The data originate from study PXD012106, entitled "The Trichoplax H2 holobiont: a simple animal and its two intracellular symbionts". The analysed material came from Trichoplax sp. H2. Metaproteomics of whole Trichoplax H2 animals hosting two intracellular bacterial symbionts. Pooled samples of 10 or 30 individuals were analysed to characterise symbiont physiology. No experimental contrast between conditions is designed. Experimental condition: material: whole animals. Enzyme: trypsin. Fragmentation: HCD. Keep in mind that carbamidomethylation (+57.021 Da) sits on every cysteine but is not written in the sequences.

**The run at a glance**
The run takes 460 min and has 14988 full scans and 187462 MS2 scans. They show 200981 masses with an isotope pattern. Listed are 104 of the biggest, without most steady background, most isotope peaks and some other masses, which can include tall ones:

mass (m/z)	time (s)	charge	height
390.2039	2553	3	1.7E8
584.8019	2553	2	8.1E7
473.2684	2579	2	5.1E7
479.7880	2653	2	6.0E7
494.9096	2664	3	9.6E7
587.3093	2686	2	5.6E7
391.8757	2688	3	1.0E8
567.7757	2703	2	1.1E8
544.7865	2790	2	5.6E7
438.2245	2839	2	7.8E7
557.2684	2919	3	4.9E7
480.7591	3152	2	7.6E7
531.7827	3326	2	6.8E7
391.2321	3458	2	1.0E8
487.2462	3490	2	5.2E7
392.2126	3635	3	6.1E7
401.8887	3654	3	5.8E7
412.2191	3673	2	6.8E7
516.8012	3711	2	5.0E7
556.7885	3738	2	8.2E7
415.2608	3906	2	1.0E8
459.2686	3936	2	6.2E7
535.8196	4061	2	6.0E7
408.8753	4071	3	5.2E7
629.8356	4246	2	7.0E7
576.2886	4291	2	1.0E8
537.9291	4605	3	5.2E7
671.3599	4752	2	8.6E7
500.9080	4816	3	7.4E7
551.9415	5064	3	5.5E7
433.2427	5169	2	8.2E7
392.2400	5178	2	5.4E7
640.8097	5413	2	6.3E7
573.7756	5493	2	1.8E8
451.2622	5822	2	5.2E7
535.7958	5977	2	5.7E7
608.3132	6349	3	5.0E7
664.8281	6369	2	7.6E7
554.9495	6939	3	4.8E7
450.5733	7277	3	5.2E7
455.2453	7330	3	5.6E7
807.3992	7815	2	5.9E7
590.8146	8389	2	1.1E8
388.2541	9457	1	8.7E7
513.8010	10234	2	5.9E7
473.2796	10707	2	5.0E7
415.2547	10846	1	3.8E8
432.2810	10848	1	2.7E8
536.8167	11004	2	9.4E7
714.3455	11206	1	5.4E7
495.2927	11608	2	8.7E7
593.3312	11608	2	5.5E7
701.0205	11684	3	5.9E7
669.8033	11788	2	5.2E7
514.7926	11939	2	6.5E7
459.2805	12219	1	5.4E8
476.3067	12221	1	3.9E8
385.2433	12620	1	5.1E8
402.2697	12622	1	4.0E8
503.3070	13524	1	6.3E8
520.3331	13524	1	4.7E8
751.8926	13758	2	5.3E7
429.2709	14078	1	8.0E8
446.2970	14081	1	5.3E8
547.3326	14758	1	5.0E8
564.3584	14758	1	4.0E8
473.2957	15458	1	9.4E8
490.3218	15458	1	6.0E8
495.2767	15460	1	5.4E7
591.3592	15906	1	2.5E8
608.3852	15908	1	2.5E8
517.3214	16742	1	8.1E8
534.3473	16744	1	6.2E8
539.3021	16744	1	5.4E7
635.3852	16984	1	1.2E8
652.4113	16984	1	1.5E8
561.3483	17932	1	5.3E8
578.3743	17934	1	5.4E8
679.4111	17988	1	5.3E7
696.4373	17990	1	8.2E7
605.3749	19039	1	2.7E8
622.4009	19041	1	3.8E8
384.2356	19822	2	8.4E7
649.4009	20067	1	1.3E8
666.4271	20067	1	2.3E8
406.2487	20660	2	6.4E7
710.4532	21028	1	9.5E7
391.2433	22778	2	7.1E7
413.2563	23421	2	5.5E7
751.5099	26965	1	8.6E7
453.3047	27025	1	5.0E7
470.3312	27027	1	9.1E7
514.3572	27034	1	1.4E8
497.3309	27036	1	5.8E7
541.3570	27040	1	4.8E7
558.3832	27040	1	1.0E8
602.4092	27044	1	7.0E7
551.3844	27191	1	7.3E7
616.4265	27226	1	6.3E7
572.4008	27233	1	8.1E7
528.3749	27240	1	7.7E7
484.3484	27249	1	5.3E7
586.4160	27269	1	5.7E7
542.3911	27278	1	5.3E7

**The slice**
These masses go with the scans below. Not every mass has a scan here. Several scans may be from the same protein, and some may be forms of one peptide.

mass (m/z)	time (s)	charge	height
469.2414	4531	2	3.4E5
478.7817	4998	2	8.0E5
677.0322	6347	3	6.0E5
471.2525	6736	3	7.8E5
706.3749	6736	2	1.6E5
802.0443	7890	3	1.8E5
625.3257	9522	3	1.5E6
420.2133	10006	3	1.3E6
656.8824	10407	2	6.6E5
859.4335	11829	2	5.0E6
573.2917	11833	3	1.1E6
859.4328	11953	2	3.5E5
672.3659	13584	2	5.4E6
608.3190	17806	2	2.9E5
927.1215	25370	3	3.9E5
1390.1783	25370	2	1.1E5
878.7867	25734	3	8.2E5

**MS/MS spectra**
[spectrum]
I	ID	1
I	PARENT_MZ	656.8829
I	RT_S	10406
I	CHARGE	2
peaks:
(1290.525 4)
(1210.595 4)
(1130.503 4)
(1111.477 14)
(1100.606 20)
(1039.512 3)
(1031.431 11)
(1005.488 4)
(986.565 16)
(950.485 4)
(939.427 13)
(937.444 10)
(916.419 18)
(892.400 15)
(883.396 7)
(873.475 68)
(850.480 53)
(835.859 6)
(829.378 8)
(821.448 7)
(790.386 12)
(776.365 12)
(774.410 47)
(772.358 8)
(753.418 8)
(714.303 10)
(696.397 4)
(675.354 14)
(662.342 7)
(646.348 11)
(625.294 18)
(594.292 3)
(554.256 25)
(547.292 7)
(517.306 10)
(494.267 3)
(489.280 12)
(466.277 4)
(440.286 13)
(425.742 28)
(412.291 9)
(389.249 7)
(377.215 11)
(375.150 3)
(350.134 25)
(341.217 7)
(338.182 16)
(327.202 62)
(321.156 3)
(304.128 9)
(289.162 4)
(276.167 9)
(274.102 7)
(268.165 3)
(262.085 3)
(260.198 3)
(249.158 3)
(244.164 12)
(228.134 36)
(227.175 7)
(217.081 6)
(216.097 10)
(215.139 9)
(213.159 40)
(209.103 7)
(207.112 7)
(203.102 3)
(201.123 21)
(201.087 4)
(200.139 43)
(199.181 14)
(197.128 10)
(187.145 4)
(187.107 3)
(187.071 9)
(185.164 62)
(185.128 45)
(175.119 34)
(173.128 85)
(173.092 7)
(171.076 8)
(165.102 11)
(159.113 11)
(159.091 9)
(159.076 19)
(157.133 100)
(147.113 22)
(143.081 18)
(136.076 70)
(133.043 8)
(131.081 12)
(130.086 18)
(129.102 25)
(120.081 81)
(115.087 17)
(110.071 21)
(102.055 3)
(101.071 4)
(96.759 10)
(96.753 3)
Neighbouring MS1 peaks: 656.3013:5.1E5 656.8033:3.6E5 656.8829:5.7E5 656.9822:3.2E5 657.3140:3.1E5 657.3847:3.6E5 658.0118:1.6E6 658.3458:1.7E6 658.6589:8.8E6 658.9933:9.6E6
Candidates, best first:
- VLNIVQEQITR [0.99]
From: ELMO domain-containing protein (TRIADDRAFT_55703, B3RVM3, Trichoplax adhaerens)
Ion assignments: imm(Q) (101.071), imm(E) (102.055), y1 (175.119), a2 (185.164), b2 (213.159), y2 (276.167), b3 (327.202), int LNI (341.217), y3 (389.249), a4 (412.291), b4 (440.286), y4 (517.306), y5 (646.348), y6 (774.410), y7 (873.475), y8 (986.565), y9 (1100.606)
Likely interfering peptide: TGDTFDWTVNR/2 at m/z 656.30, with b2 (159.076), b3 (274.102), y2 (289.162), b4 (375.150), y4 (489.280), y5 (675.354), y6 (790.386)

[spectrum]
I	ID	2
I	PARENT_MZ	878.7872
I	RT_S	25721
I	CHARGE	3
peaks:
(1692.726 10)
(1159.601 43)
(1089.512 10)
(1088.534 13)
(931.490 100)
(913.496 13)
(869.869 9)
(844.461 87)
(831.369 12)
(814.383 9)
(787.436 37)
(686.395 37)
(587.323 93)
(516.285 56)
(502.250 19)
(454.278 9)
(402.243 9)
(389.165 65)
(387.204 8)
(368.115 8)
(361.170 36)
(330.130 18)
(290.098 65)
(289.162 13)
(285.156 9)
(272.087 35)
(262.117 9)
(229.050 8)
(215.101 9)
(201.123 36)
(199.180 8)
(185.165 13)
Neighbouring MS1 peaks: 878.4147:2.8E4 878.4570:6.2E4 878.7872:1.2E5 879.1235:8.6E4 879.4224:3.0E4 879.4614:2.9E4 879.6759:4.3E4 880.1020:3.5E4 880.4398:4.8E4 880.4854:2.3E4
Candidates, best first:
- SSDVIAEEIFNGLVDLSGTVANINR selected as M+1 [0.95]
From: ELMO domain-containing protein (TRIADDRAFT_55703, B3RVM3, Trichoplax adhaerens)
Ion assignments: int LS (201.123), int DV (215.101), int FN (262.117), b3-H2O (272.087), int NGL (285.156), y2 (289.162), b3 (290.098), int AEE (330.130), a4 (361.170), b4 (389.165), y3 (402.243), b5 (502.250), y4 (516.285), y5 (587.323), y6 (686.395), y7 (787.436), b8 (831.369), y8 (844.461), y9-H2O (913.496), y9 (931.490), y11 (1159.601)

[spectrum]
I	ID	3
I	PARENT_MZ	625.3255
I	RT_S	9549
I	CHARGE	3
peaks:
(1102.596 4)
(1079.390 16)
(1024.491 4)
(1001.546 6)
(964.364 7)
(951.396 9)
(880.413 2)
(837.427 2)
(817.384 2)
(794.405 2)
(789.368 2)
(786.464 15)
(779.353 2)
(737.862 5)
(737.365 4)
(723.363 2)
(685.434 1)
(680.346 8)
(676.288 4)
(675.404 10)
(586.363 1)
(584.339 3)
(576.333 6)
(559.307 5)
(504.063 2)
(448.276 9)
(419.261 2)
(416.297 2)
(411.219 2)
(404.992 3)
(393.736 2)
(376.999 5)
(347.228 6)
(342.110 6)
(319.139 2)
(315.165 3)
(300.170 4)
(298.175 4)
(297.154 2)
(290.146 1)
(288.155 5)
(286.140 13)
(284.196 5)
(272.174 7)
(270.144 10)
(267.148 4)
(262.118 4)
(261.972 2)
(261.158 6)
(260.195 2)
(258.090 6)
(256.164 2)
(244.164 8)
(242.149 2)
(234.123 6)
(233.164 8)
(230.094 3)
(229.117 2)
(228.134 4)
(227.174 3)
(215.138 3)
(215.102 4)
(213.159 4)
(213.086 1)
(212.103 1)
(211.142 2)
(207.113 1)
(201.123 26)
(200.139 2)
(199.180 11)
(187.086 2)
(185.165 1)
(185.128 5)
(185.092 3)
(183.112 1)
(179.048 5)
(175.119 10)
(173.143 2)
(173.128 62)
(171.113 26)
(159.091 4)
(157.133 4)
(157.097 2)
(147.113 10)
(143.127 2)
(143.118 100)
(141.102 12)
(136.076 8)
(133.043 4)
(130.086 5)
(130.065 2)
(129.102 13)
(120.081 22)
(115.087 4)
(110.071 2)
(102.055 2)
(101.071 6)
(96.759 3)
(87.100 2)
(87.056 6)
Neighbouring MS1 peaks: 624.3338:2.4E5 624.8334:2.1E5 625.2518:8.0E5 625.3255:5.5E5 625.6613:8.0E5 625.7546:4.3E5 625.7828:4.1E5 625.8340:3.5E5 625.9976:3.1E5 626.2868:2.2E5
Candidates, best first:
- SLSINPCTSQPCILKR [0.98]
From: MD-2-related lipid-recognition domain-containing protein (TRIADDRAFT_37155, B3RMY9, Trichoplax adhaerens)
Ion assignments: imm(N) (87.056), imm(Q) (101.071), imm(C(cam)) (133.043), a2 (173.128), y1 (175.119), b2-H2O (183.112), y3-NH3^2 (200.139), b2 (201.123), b3-H2O (270.144), b3 (288.155), int SIN-H2O (297.154), int SIN (315.165), y6^2 (393.736), y3 (416.297), y11^2 (680.346), y12^2 (737.365), y12^2 13C (737.862), y6 (786.464), y14^2 (837.427), y8 (1001.546), y9 (1102.596)

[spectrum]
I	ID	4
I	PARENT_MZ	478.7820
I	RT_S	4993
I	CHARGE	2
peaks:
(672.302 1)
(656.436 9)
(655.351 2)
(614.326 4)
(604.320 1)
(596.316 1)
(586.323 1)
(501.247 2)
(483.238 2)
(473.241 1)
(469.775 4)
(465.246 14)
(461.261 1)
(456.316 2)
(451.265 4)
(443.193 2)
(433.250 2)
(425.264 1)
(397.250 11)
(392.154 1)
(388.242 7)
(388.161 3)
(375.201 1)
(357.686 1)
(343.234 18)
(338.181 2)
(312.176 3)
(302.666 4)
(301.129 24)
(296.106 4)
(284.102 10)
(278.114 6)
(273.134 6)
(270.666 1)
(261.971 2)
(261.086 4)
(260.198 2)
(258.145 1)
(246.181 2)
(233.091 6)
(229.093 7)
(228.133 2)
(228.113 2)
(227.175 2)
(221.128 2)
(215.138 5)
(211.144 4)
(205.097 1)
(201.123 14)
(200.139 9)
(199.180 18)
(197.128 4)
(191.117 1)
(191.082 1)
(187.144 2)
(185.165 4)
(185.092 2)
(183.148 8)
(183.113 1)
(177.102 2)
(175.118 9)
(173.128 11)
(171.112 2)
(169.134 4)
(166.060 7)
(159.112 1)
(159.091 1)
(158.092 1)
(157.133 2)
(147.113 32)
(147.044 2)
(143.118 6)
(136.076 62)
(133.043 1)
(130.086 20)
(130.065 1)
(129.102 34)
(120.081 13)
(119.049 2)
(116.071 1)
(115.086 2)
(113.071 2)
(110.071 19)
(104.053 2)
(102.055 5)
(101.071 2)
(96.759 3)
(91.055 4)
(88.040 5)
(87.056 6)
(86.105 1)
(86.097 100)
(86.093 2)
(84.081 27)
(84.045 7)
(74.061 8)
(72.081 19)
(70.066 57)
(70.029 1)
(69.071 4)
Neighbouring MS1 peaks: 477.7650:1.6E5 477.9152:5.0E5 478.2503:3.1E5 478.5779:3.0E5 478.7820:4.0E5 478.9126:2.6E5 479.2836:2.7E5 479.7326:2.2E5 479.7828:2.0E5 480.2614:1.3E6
Candidates, best first:
- YHSIIPVK [0.99]
From: MD-2-related lipid-recognition domain-containing protein (TRIADDRAFT_37155, B3RMY9, Trichoplax adhaerens)
Ion assignments: imm(P) (70.066), imm(V) (72.081), imm(K-NH3) (84.081), imm(L/I) (86.097), imm(H) (110.071), y1-H2O (129.102), y1-NH3 (130.086), imm(Y) (136.076), y1 (147.113), int PV-CO (169.134), int SI-CO (173.128), int SI-H2O (183.113), int IP-CO (183.148), int PV (197.128), int II-CO (199.180), int SI (201.123), int IP (211.144), int II (227.175), y2 (246.181), a2 (273.134), b2 (301.129), int HSI (338.181), y3 (343.234), b3 (388.161), y7-H2O^2 (388.242), y7^2 (397.250), int HSII (451.265), y4 (456.316), precursor-H2O^2 (469.775), b4-H2O (483.238), b4 (501.247), b5-H2O (596.316), b5 (614.326), y6 (656.436)

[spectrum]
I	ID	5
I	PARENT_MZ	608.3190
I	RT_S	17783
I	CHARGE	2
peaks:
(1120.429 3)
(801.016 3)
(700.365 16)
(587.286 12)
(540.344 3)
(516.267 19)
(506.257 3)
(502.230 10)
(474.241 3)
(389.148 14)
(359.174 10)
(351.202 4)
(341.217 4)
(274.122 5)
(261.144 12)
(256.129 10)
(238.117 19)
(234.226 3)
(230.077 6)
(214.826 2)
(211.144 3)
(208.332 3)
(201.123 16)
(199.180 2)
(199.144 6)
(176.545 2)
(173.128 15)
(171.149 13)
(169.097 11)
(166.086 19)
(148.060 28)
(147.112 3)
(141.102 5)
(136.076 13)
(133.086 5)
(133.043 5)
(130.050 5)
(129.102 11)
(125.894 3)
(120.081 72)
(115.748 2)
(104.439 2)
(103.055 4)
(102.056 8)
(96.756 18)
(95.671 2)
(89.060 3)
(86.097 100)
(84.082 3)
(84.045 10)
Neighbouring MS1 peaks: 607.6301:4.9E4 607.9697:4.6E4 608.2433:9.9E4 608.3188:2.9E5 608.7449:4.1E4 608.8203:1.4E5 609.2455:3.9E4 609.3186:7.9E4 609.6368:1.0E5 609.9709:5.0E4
Candidates, best first:
- VVCLDIPASIE [0.99]
From: MD-2-related lipid-recognition domain-containing protein (TRIADDRAFT_37155, B3RMY9, Trichoplax adhaerens)
Ion assignments: imm(E-H2O) (84.045), imm(L/I) (86.097), imm(E) (102.056), y1-H2O (130.050), imm(C(cam)) (133.043), y1 (148.060), a2 (171.149), b2 (199.144), int PAS-H2O (238.117), int PAS (256.129), y2 (261.144), b3 (359.174), int CLD (389.148), int CLDI (502.230), y5 (516.267), b5 (587.286), b6 (700.365)

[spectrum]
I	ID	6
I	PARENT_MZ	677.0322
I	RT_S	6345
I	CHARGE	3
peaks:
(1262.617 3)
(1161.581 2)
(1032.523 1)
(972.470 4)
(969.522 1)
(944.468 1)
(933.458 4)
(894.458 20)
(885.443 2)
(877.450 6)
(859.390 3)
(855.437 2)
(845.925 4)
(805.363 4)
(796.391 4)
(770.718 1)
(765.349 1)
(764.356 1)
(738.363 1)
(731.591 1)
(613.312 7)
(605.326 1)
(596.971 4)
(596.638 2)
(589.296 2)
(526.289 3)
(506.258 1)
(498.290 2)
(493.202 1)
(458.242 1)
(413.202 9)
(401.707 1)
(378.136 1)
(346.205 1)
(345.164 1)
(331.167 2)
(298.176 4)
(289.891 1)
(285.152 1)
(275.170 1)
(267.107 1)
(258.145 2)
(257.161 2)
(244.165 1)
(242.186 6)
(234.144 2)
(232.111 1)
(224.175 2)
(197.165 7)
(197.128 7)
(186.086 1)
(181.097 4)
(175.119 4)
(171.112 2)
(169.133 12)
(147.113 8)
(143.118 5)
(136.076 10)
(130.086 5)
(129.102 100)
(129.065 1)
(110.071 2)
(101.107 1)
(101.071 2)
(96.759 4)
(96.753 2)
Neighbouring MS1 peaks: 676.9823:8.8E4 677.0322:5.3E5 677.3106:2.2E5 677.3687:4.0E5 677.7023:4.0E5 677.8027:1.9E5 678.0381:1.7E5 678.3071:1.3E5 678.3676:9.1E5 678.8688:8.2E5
Candidates, best first:
- KIPVTDITEVKTDNEAQK [0.99]
From: ELMO domain-containing protein (TRIADDRAFT_55703, B3RVM3, Trichoplax adhaerens)
Ion assignments: imm(Q) (101.071), a1 (101.107), y1-H2O (129.102), y1-NH3 (130.086), y1 (147.113), b2-H2O (224.175), b2 (242.186), y2-H2O (257.161), y2-NH3 (258.145), y2 (275.170), int PVT (298.176), y3 (346.205), int PVTD (413.202), int PVTDI (526.289), y5 (589.296), y16^3 (596.638), y16^3 13C (596.971), y14^2 (796.391), y7 (805.363), y15^2 (845.925), y16-H2O^2 (885.443), y16^2 (894.458), y8 (933.458), y9 (1032.523), y10 (1161.581), y11 (1262.617)

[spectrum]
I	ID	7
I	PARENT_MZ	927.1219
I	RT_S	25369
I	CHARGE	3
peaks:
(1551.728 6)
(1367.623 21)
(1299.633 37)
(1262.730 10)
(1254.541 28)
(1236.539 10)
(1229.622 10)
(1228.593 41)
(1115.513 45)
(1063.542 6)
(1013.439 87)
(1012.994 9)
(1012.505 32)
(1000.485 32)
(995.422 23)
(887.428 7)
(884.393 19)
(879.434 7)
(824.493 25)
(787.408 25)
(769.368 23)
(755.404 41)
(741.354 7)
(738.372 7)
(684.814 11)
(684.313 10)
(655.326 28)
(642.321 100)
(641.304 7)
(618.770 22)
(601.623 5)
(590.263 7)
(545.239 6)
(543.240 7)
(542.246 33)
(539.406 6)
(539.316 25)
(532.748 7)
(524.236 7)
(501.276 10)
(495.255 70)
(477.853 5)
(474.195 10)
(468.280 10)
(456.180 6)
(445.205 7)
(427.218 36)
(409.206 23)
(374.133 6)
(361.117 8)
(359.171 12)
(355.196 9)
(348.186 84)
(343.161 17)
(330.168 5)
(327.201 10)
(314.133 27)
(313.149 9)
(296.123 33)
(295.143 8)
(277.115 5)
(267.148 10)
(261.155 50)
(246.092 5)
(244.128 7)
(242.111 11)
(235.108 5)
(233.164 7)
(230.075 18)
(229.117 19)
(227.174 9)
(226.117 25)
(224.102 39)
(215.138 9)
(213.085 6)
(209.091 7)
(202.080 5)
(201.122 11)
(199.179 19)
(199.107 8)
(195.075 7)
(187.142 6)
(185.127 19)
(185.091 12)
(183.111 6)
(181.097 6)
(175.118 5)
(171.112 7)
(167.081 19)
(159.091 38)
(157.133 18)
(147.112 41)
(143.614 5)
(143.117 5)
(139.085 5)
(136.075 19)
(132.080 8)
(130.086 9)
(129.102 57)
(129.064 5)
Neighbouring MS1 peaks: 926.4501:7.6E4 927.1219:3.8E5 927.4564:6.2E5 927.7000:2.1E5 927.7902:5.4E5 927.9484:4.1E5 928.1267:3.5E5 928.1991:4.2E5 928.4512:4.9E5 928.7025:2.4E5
Candidates, best first:
- DPTLDLNDEPSGLLALDNMIFFSNK [0.99]
From: ELMO domain-containing protein (TRIADDRAFT_55703, B3RVM3, Trichoplax adhaerens)
Ion assignments: y1-H2O (129.102), y1-NH3 (130.086), int GL-CO (143.117), y1 (147.112), int LA-CO (157.133), int GL (171.112), int PT-H2O (181.097), a2 (185.091), int LA (185.127), int TL-CO (187.142), b2-H2O (195.075), int PT (199.107), int LL-CO (199.179), int LD-CO (201.122), int SN (202.080), b2 (213.085), int TL (215.138), int PSG-H2O (224.102), int LL (227.174), int LD (229.117), int ND (230.075), int FS (235.108), int PSG (242.111), y2-NH3 (244.128), y2 (261.155), int FF-CO (267.148), int FF (295.143), b3-H2O (296.123), y5-NH3^2 (313.149), b3 (314.133), int DLN (343.161), y3 (348.186), int PSGL (355.196), int NMI (359.171), int DNM (361.117), b4-H2O (409.206), b4 (427.218), int PSGLL (468.280), y4 (495.255), b5-H2O (524.236), int PSGLLA (539.316), b5 (542.246), y5 (642.321), b6 (655.326), y6-NH3 (738.372), y6 (755.404), b7 (769.368), b8 (884.393), b9-H2O (995.422), y8 (1000.485), b9 (1013.439), y9 (1115.513), y10 (1228.593), b12-H2O (1236.539), b12 (1254.541), y11 (1299.633), b13 (1367.623)

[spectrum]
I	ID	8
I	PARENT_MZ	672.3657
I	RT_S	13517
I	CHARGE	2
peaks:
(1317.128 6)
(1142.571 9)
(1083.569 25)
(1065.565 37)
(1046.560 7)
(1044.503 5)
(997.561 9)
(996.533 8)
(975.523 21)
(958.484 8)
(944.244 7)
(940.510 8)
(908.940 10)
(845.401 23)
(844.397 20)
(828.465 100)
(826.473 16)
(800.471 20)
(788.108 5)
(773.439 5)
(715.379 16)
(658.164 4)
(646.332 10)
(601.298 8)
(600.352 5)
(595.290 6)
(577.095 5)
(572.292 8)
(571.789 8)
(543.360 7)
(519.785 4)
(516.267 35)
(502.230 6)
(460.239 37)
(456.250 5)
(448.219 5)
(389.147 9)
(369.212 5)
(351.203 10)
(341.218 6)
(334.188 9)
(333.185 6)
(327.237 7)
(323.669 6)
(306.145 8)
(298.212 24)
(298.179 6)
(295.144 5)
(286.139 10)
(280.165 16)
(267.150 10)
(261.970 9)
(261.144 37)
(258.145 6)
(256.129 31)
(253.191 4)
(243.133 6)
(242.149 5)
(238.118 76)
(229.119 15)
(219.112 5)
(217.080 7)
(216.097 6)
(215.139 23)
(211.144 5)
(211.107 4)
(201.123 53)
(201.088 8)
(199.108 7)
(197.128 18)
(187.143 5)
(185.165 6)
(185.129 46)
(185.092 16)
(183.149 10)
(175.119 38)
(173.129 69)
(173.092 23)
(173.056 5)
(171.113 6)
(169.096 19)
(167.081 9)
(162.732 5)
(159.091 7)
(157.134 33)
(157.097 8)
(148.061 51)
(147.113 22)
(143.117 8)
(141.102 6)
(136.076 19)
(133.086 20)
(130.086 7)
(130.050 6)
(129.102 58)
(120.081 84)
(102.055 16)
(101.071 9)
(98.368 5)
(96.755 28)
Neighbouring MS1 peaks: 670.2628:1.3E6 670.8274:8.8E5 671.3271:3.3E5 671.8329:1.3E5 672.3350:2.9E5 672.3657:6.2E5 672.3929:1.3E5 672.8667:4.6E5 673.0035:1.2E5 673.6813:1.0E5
Relative to scan 5, this peptide measures about 128.09 Da heavier. Shared peaks include scan 5's y1, y2 and y5. Shifted by that mass: scan 5's b2 to 327.237 (b3 here), b5 to 715.379 (b6 here), b6 to 828.465 (b7 here).
Candidates, best first:
- KVVCLDIPASIE [0.99]
From: MD-2-related lipid-recognition domain-containing protein (TRIADDRAFT_37155, B3RMY9, Trichoplax adhaerens)
Ion assignments: imm(E) (102.055), y1-H2O (130.050), y1 (148.061), b2-NH3 (211.144), int PAS-H2O (238.118), y2-H2O (243.133), int PAS (256.129), y2 (261.144), b3 (327.237), int IPAS (369.212), int CLD (389.147), int CLDI (502.230), y5 (516.267), b5 (600.352), b6 (715.379), a7 (800.471), b7 (828.465), b10-H2O (1065.565), b10 (1083.569)

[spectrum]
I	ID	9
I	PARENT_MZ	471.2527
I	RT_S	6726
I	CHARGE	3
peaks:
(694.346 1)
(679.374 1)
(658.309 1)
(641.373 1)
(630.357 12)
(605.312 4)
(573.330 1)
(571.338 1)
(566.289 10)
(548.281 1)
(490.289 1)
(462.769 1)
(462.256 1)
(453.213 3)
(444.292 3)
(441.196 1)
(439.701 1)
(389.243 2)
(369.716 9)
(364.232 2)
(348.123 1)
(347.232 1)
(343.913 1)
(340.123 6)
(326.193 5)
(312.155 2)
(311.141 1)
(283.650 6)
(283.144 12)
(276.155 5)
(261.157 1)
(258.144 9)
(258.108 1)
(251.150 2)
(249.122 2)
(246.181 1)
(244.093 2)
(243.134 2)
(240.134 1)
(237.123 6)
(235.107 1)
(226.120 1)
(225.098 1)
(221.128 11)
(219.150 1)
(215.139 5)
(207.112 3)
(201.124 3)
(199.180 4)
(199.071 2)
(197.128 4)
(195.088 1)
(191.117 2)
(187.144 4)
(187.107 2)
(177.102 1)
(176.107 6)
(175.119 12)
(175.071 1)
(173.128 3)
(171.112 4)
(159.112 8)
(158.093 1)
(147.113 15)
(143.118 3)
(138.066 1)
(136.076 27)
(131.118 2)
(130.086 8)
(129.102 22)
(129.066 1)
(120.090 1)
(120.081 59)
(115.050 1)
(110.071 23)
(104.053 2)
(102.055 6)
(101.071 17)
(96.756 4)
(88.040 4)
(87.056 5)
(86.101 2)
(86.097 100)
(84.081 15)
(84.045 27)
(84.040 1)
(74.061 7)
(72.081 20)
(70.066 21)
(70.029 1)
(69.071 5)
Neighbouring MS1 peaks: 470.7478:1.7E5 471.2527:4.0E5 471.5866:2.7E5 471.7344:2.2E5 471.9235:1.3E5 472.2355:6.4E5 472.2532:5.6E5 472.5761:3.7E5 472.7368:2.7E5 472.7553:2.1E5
Candidates, best first:
- LLHSDIQDTIEK [0.99]
From: ELMO domain-containing protein (TRIADDRAFT_55703, B3RVM3, Trichoplax adhaerens)
Ion assignments: y1^2 (74.061), imm(E-H2O) (84.045), imm(K-NH3) (84.081), imm(L/I) (86.097), imm(D) (88.040), imm(Q) (101.071), imm(E) (102.055), imm(H) (110.071), y1-H2O (129.102), y1-NH3 (130.086), y1 (147.113), a2 (199.180), y2-H2O (258.144), y2 (276.155), b5^2 (283.650), int HSD (340.123), b3 (364.232), y3 (389.243), b8-NH3^2 (453.213), y4 (490.289), b5-H2O (548.281), b5 (566.289), y5 (605.312), b6 (679.374)

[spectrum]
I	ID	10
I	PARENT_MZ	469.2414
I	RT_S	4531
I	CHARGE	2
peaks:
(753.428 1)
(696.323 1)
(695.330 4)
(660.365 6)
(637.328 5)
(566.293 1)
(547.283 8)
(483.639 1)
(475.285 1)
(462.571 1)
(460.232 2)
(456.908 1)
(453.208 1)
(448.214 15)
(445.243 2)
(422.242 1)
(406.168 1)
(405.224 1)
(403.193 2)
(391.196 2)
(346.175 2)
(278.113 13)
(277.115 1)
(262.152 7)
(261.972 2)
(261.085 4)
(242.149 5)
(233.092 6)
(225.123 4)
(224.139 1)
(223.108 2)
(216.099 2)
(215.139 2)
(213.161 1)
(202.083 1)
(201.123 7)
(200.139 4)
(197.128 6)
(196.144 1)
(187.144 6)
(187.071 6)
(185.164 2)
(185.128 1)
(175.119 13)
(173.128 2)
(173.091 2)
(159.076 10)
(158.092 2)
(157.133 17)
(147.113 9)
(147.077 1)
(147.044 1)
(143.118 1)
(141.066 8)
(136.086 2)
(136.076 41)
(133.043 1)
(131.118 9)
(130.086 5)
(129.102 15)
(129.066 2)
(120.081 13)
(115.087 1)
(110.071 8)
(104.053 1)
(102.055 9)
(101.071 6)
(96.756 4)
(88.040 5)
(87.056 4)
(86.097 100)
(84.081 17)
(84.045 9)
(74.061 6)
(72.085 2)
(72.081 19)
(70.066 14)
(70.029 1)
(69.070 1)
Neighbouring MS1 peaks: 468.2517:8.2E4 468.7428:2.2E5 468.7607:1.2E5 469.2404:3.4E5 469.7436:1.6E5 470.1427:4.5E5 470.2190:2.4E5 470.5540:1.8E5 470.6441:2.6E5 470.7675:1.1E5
Candidates, best first:
- YNLVGESR [0.99]
From: ELMO domain-containing protein (TRIADDRAFT_55703, B3RVM3, Trichoplax adhaerens)
Ion assignments: imm(V) (72.081), imm(E-H2O) (84.045), imm(L/I) (86.097), imm(N) (87.056), imm(E) (102.055), imm(Y) (136.076), y1-NH3 (158.092), int GE-CO (159.076), y1 (175.119), int LV-CO (185.164), int GE (187.071), int LV (213.161), y4-NH3^2 (216.099), b2-NH3 (261.085), y2 (262.152), b2 (278.113), b3 (391.196), y4 (448.214), precursor-H2O^2 (460.232), b5 (547.283), y6 (660.365)

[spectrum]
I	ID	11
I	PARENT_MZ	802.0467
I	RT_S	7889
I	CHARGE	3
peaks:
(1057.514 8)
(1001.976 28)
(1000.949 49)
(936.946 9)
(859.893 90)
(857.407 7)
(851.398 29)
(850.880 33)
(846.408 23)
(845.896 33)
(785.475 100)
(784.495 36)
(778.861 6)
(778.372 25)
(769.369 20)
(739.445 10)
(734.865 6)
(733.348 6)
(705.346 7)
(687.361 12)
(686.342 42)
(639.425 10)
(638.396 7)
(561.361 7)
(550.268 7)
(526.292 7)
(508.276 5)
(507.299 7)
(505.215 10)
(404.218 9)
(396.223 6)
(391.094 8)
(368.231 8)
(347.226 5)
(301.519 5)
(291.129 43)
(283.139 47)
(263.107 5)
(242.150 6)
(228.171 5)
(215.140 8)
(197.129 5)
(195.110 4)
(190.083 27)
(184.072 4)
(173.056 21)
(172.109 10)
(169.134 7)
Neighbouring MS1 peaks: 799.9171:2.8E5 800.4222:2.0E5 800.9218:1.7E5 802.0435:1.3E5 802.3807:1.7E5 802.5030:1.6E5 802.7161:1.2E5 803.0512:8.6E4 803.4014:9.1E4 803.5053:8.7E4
Candidates, best first: none found

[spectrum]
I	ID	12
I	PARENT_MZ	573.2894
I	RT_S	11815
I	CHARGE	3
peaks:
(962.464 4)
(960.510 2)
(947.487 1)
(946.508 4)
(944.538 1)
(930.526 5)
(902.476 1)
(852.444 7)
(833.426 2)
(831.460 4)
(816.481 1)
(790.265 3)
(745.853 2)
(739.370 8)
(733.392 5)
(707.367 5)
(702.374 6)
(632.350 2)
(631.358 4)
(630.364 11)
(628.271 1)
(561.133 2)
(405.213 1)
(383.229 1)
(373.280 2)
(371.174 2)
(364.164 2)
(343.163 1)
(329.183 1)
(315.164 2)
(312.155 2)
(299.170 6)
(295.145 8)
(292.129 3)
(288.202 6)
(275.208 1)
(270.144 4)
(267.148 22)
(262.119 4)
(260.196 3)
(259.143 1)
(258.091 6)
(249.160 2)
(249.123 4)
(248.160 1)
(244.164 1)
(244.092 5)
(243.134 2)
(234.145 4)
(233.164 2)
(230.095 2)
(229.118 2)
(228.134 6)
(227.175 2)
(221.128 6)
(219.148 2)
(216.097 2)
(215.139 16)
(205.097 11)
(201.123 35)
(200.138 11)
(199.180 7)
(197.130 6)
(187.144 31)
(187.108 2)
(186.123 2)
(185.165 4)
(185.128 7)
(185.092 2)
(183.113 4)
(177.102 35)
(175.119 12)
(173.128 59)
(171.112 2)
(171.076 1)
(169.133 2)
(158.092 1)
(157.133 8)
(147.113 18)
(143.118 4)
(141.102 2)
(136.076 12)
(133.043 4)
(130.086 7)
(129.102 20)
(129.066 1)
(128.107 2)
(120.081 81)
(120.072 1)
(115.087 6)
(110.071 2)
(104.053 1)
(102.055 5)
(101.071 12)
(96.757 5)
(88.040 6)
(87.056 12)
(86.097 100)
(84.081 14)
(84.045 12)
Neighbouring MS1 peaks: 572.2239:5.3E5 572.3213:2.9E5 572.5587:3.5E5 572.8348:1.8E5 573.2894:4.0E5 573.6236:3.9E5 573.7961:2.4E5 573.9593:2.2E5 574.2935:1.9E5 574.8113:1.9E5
Relative to scan 3, this peptide measures about 156.11 Da lighter. The peaks in common include scan 3's b2. Shifted by that mass: scan 3's y3 to 260.196 (y2 here), y6 to 630.364 (y5 here), y9 to 946.508 (y8 here).
Candidates, best first:
- SLSINPCTSQPCILK [0.90]
From: MD-2-related lipid-recognition domain-containing protein (TRIADDRAFT_37155, B3RMY9, Trichoplax adhaerens)
Ion assignments: imm(Q-NH3) (84.045), imm(K-NH3) (84.081), imm(L/I) (86.097), imm(N) (87.056), imm(Q) (101.071), y1-H2O (129.102), y1-NH3 (130.086), imm(C(cam)) (133.043), y1 (147.113), a2 (173.128), b2-H2O (183.113), y3^2 (187.144), b2 (201.123), y2 (260.196), b3-H2O (270.144), int SIN (315.164), int PCI (371.174), y3 (373.280), b4-H2O (383.229), y5 (630.364), y8 (946.508)

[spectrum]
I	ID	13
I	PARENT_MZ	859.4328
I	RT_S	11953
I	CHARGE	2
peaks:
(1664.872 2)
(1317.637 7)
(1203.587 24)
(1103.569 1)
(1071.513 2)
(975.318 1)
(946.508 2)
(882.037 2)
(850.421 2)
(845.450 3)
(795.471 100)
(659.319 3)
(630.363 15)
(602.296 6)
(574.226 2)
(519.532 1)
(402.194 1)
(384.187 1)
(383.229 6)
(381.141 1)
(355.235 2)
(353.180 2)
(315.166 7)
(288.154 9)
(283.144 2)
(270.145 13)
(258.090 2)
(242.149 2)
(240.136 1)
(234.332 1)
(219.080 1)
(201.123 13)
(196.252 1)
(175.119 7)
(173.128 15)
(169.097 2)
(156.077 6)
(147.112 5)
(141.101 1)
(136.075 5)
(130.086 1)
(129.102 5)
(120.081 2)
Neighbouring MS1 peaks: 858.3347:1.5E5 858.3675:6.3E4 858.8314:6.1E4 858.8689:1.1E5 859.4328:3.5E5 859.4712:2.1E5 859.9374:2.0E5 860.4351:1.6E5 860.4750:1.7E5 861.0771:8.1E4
The same neutral mass as scan 12, at another charge, but 2 min later. Shared peaks include scan 12's b2, y1, y5 and y8.
Candidates, best first:
- SLSINPCTSQPCILK [0.99]
From: MD-2-related lipid-recognition domain-containing protein (TRIADDRAFT_37155, B3RMY9, Trichoplax adhaerens)
Ion assignments: y1-H2O (129.102), y1-NH3 (130.086), y1 (147.112), a2 (173.128), b2 (201.123), int PC (258.090), b3-H2O (270.145), b3 (288.154), int SIN (315.166), b4-H2O (383.229), int PCTSQ (574.226), y10^2 (602.296), y5 (630.363), y11^2 (659.319), y7 (845.450), precursor-H2O^2 (850.421), y8 (946.508), y10 (1203.587), y11 (1317.637)

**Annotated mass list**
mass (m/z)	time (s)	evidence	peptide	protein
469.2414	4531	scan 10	YNLVGESR	ELMO domain-containing protein (B3RVM3)
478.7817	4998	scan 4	YHSIIPVK	MD-2-related lipid-recognition domain-containing protein (B3RMY9)
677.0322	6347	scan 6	KIPVTDITEVKTDNEAQK	ELMO domain-containing protein (B3RVM3)
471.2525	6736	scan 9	LLHSDIQDTIEK	ELMO domain-containing protein (B3RVM3)
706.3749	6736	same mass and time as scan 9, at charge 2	LLHSDIQDTIEK	ELMO domain-containing protein (B3RVM3)
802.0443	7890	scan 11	unknown	-
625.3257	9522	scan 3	SLSINPCTSQPCILKR	MD-2-related lipid-recognition domain-containing protein (B3RMY9)
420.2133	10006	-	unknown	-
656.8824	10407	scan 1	VLNIVQEQITR	ELMO domain-containing protein (B3RVM3)
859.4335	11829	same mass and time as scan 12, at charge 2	SLSINPCTSQPCILK	MD-2-related lipid-recognition domain-containing protein (B3RMY9)
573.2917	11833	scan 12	SLSINPCTSQPCILK	MD-2-related lipid-recognition domain-containing protein (B3RMY9)
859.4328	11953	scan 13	SLSINPCTSQPCILK	MD-2-related lipid-recognition domain-containing protein (B3RMY9)
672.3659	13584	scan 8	KVVCLDIPASIE	MD-2-related lipid-recognition domain-containing protein (B3RMY9)
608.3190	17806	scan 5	VVCLDIPASIE	MD-2-related lipid-recognition domain-containing protein (B3RMY9)
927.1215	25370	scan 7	DPTLDLNDEPSGLLALDNMIFFSNK	ELMO domain-containing protein (B3RVM3)
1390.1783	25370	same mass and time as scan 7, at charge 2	DPTLDLNDEPSGLLALDNMIFFSNK	ELMO domain-containing protein (B3RVM3)
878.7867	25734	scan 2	SSDVIAEEIFNGLVDLSGTVANINR selected as M+1	ELMO domain-containing protein (B3RVM3)

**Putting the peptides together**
- Scans 1, 2, 6, 7, 9 and 10: 6 peptides of ELMO domain-containing protein (TRIADDRAFT_55703, B3RVM3, Trichoplax adhaerens). These scans cover residues 51-58, 89-113, 371-395, 487-497, 524-535 and 612-629 of its 729 residues.
- Scans 3, 4, 5, 8, 12 and 13: 5 peptides of MD-2-related lipid-recognition domain-containing protein (TRIADDRAFT_37155, B3RMY9, Trichoplax adhaerens). These scans cover residues 35-50, 109-116 and 137-148 of its 148 residues.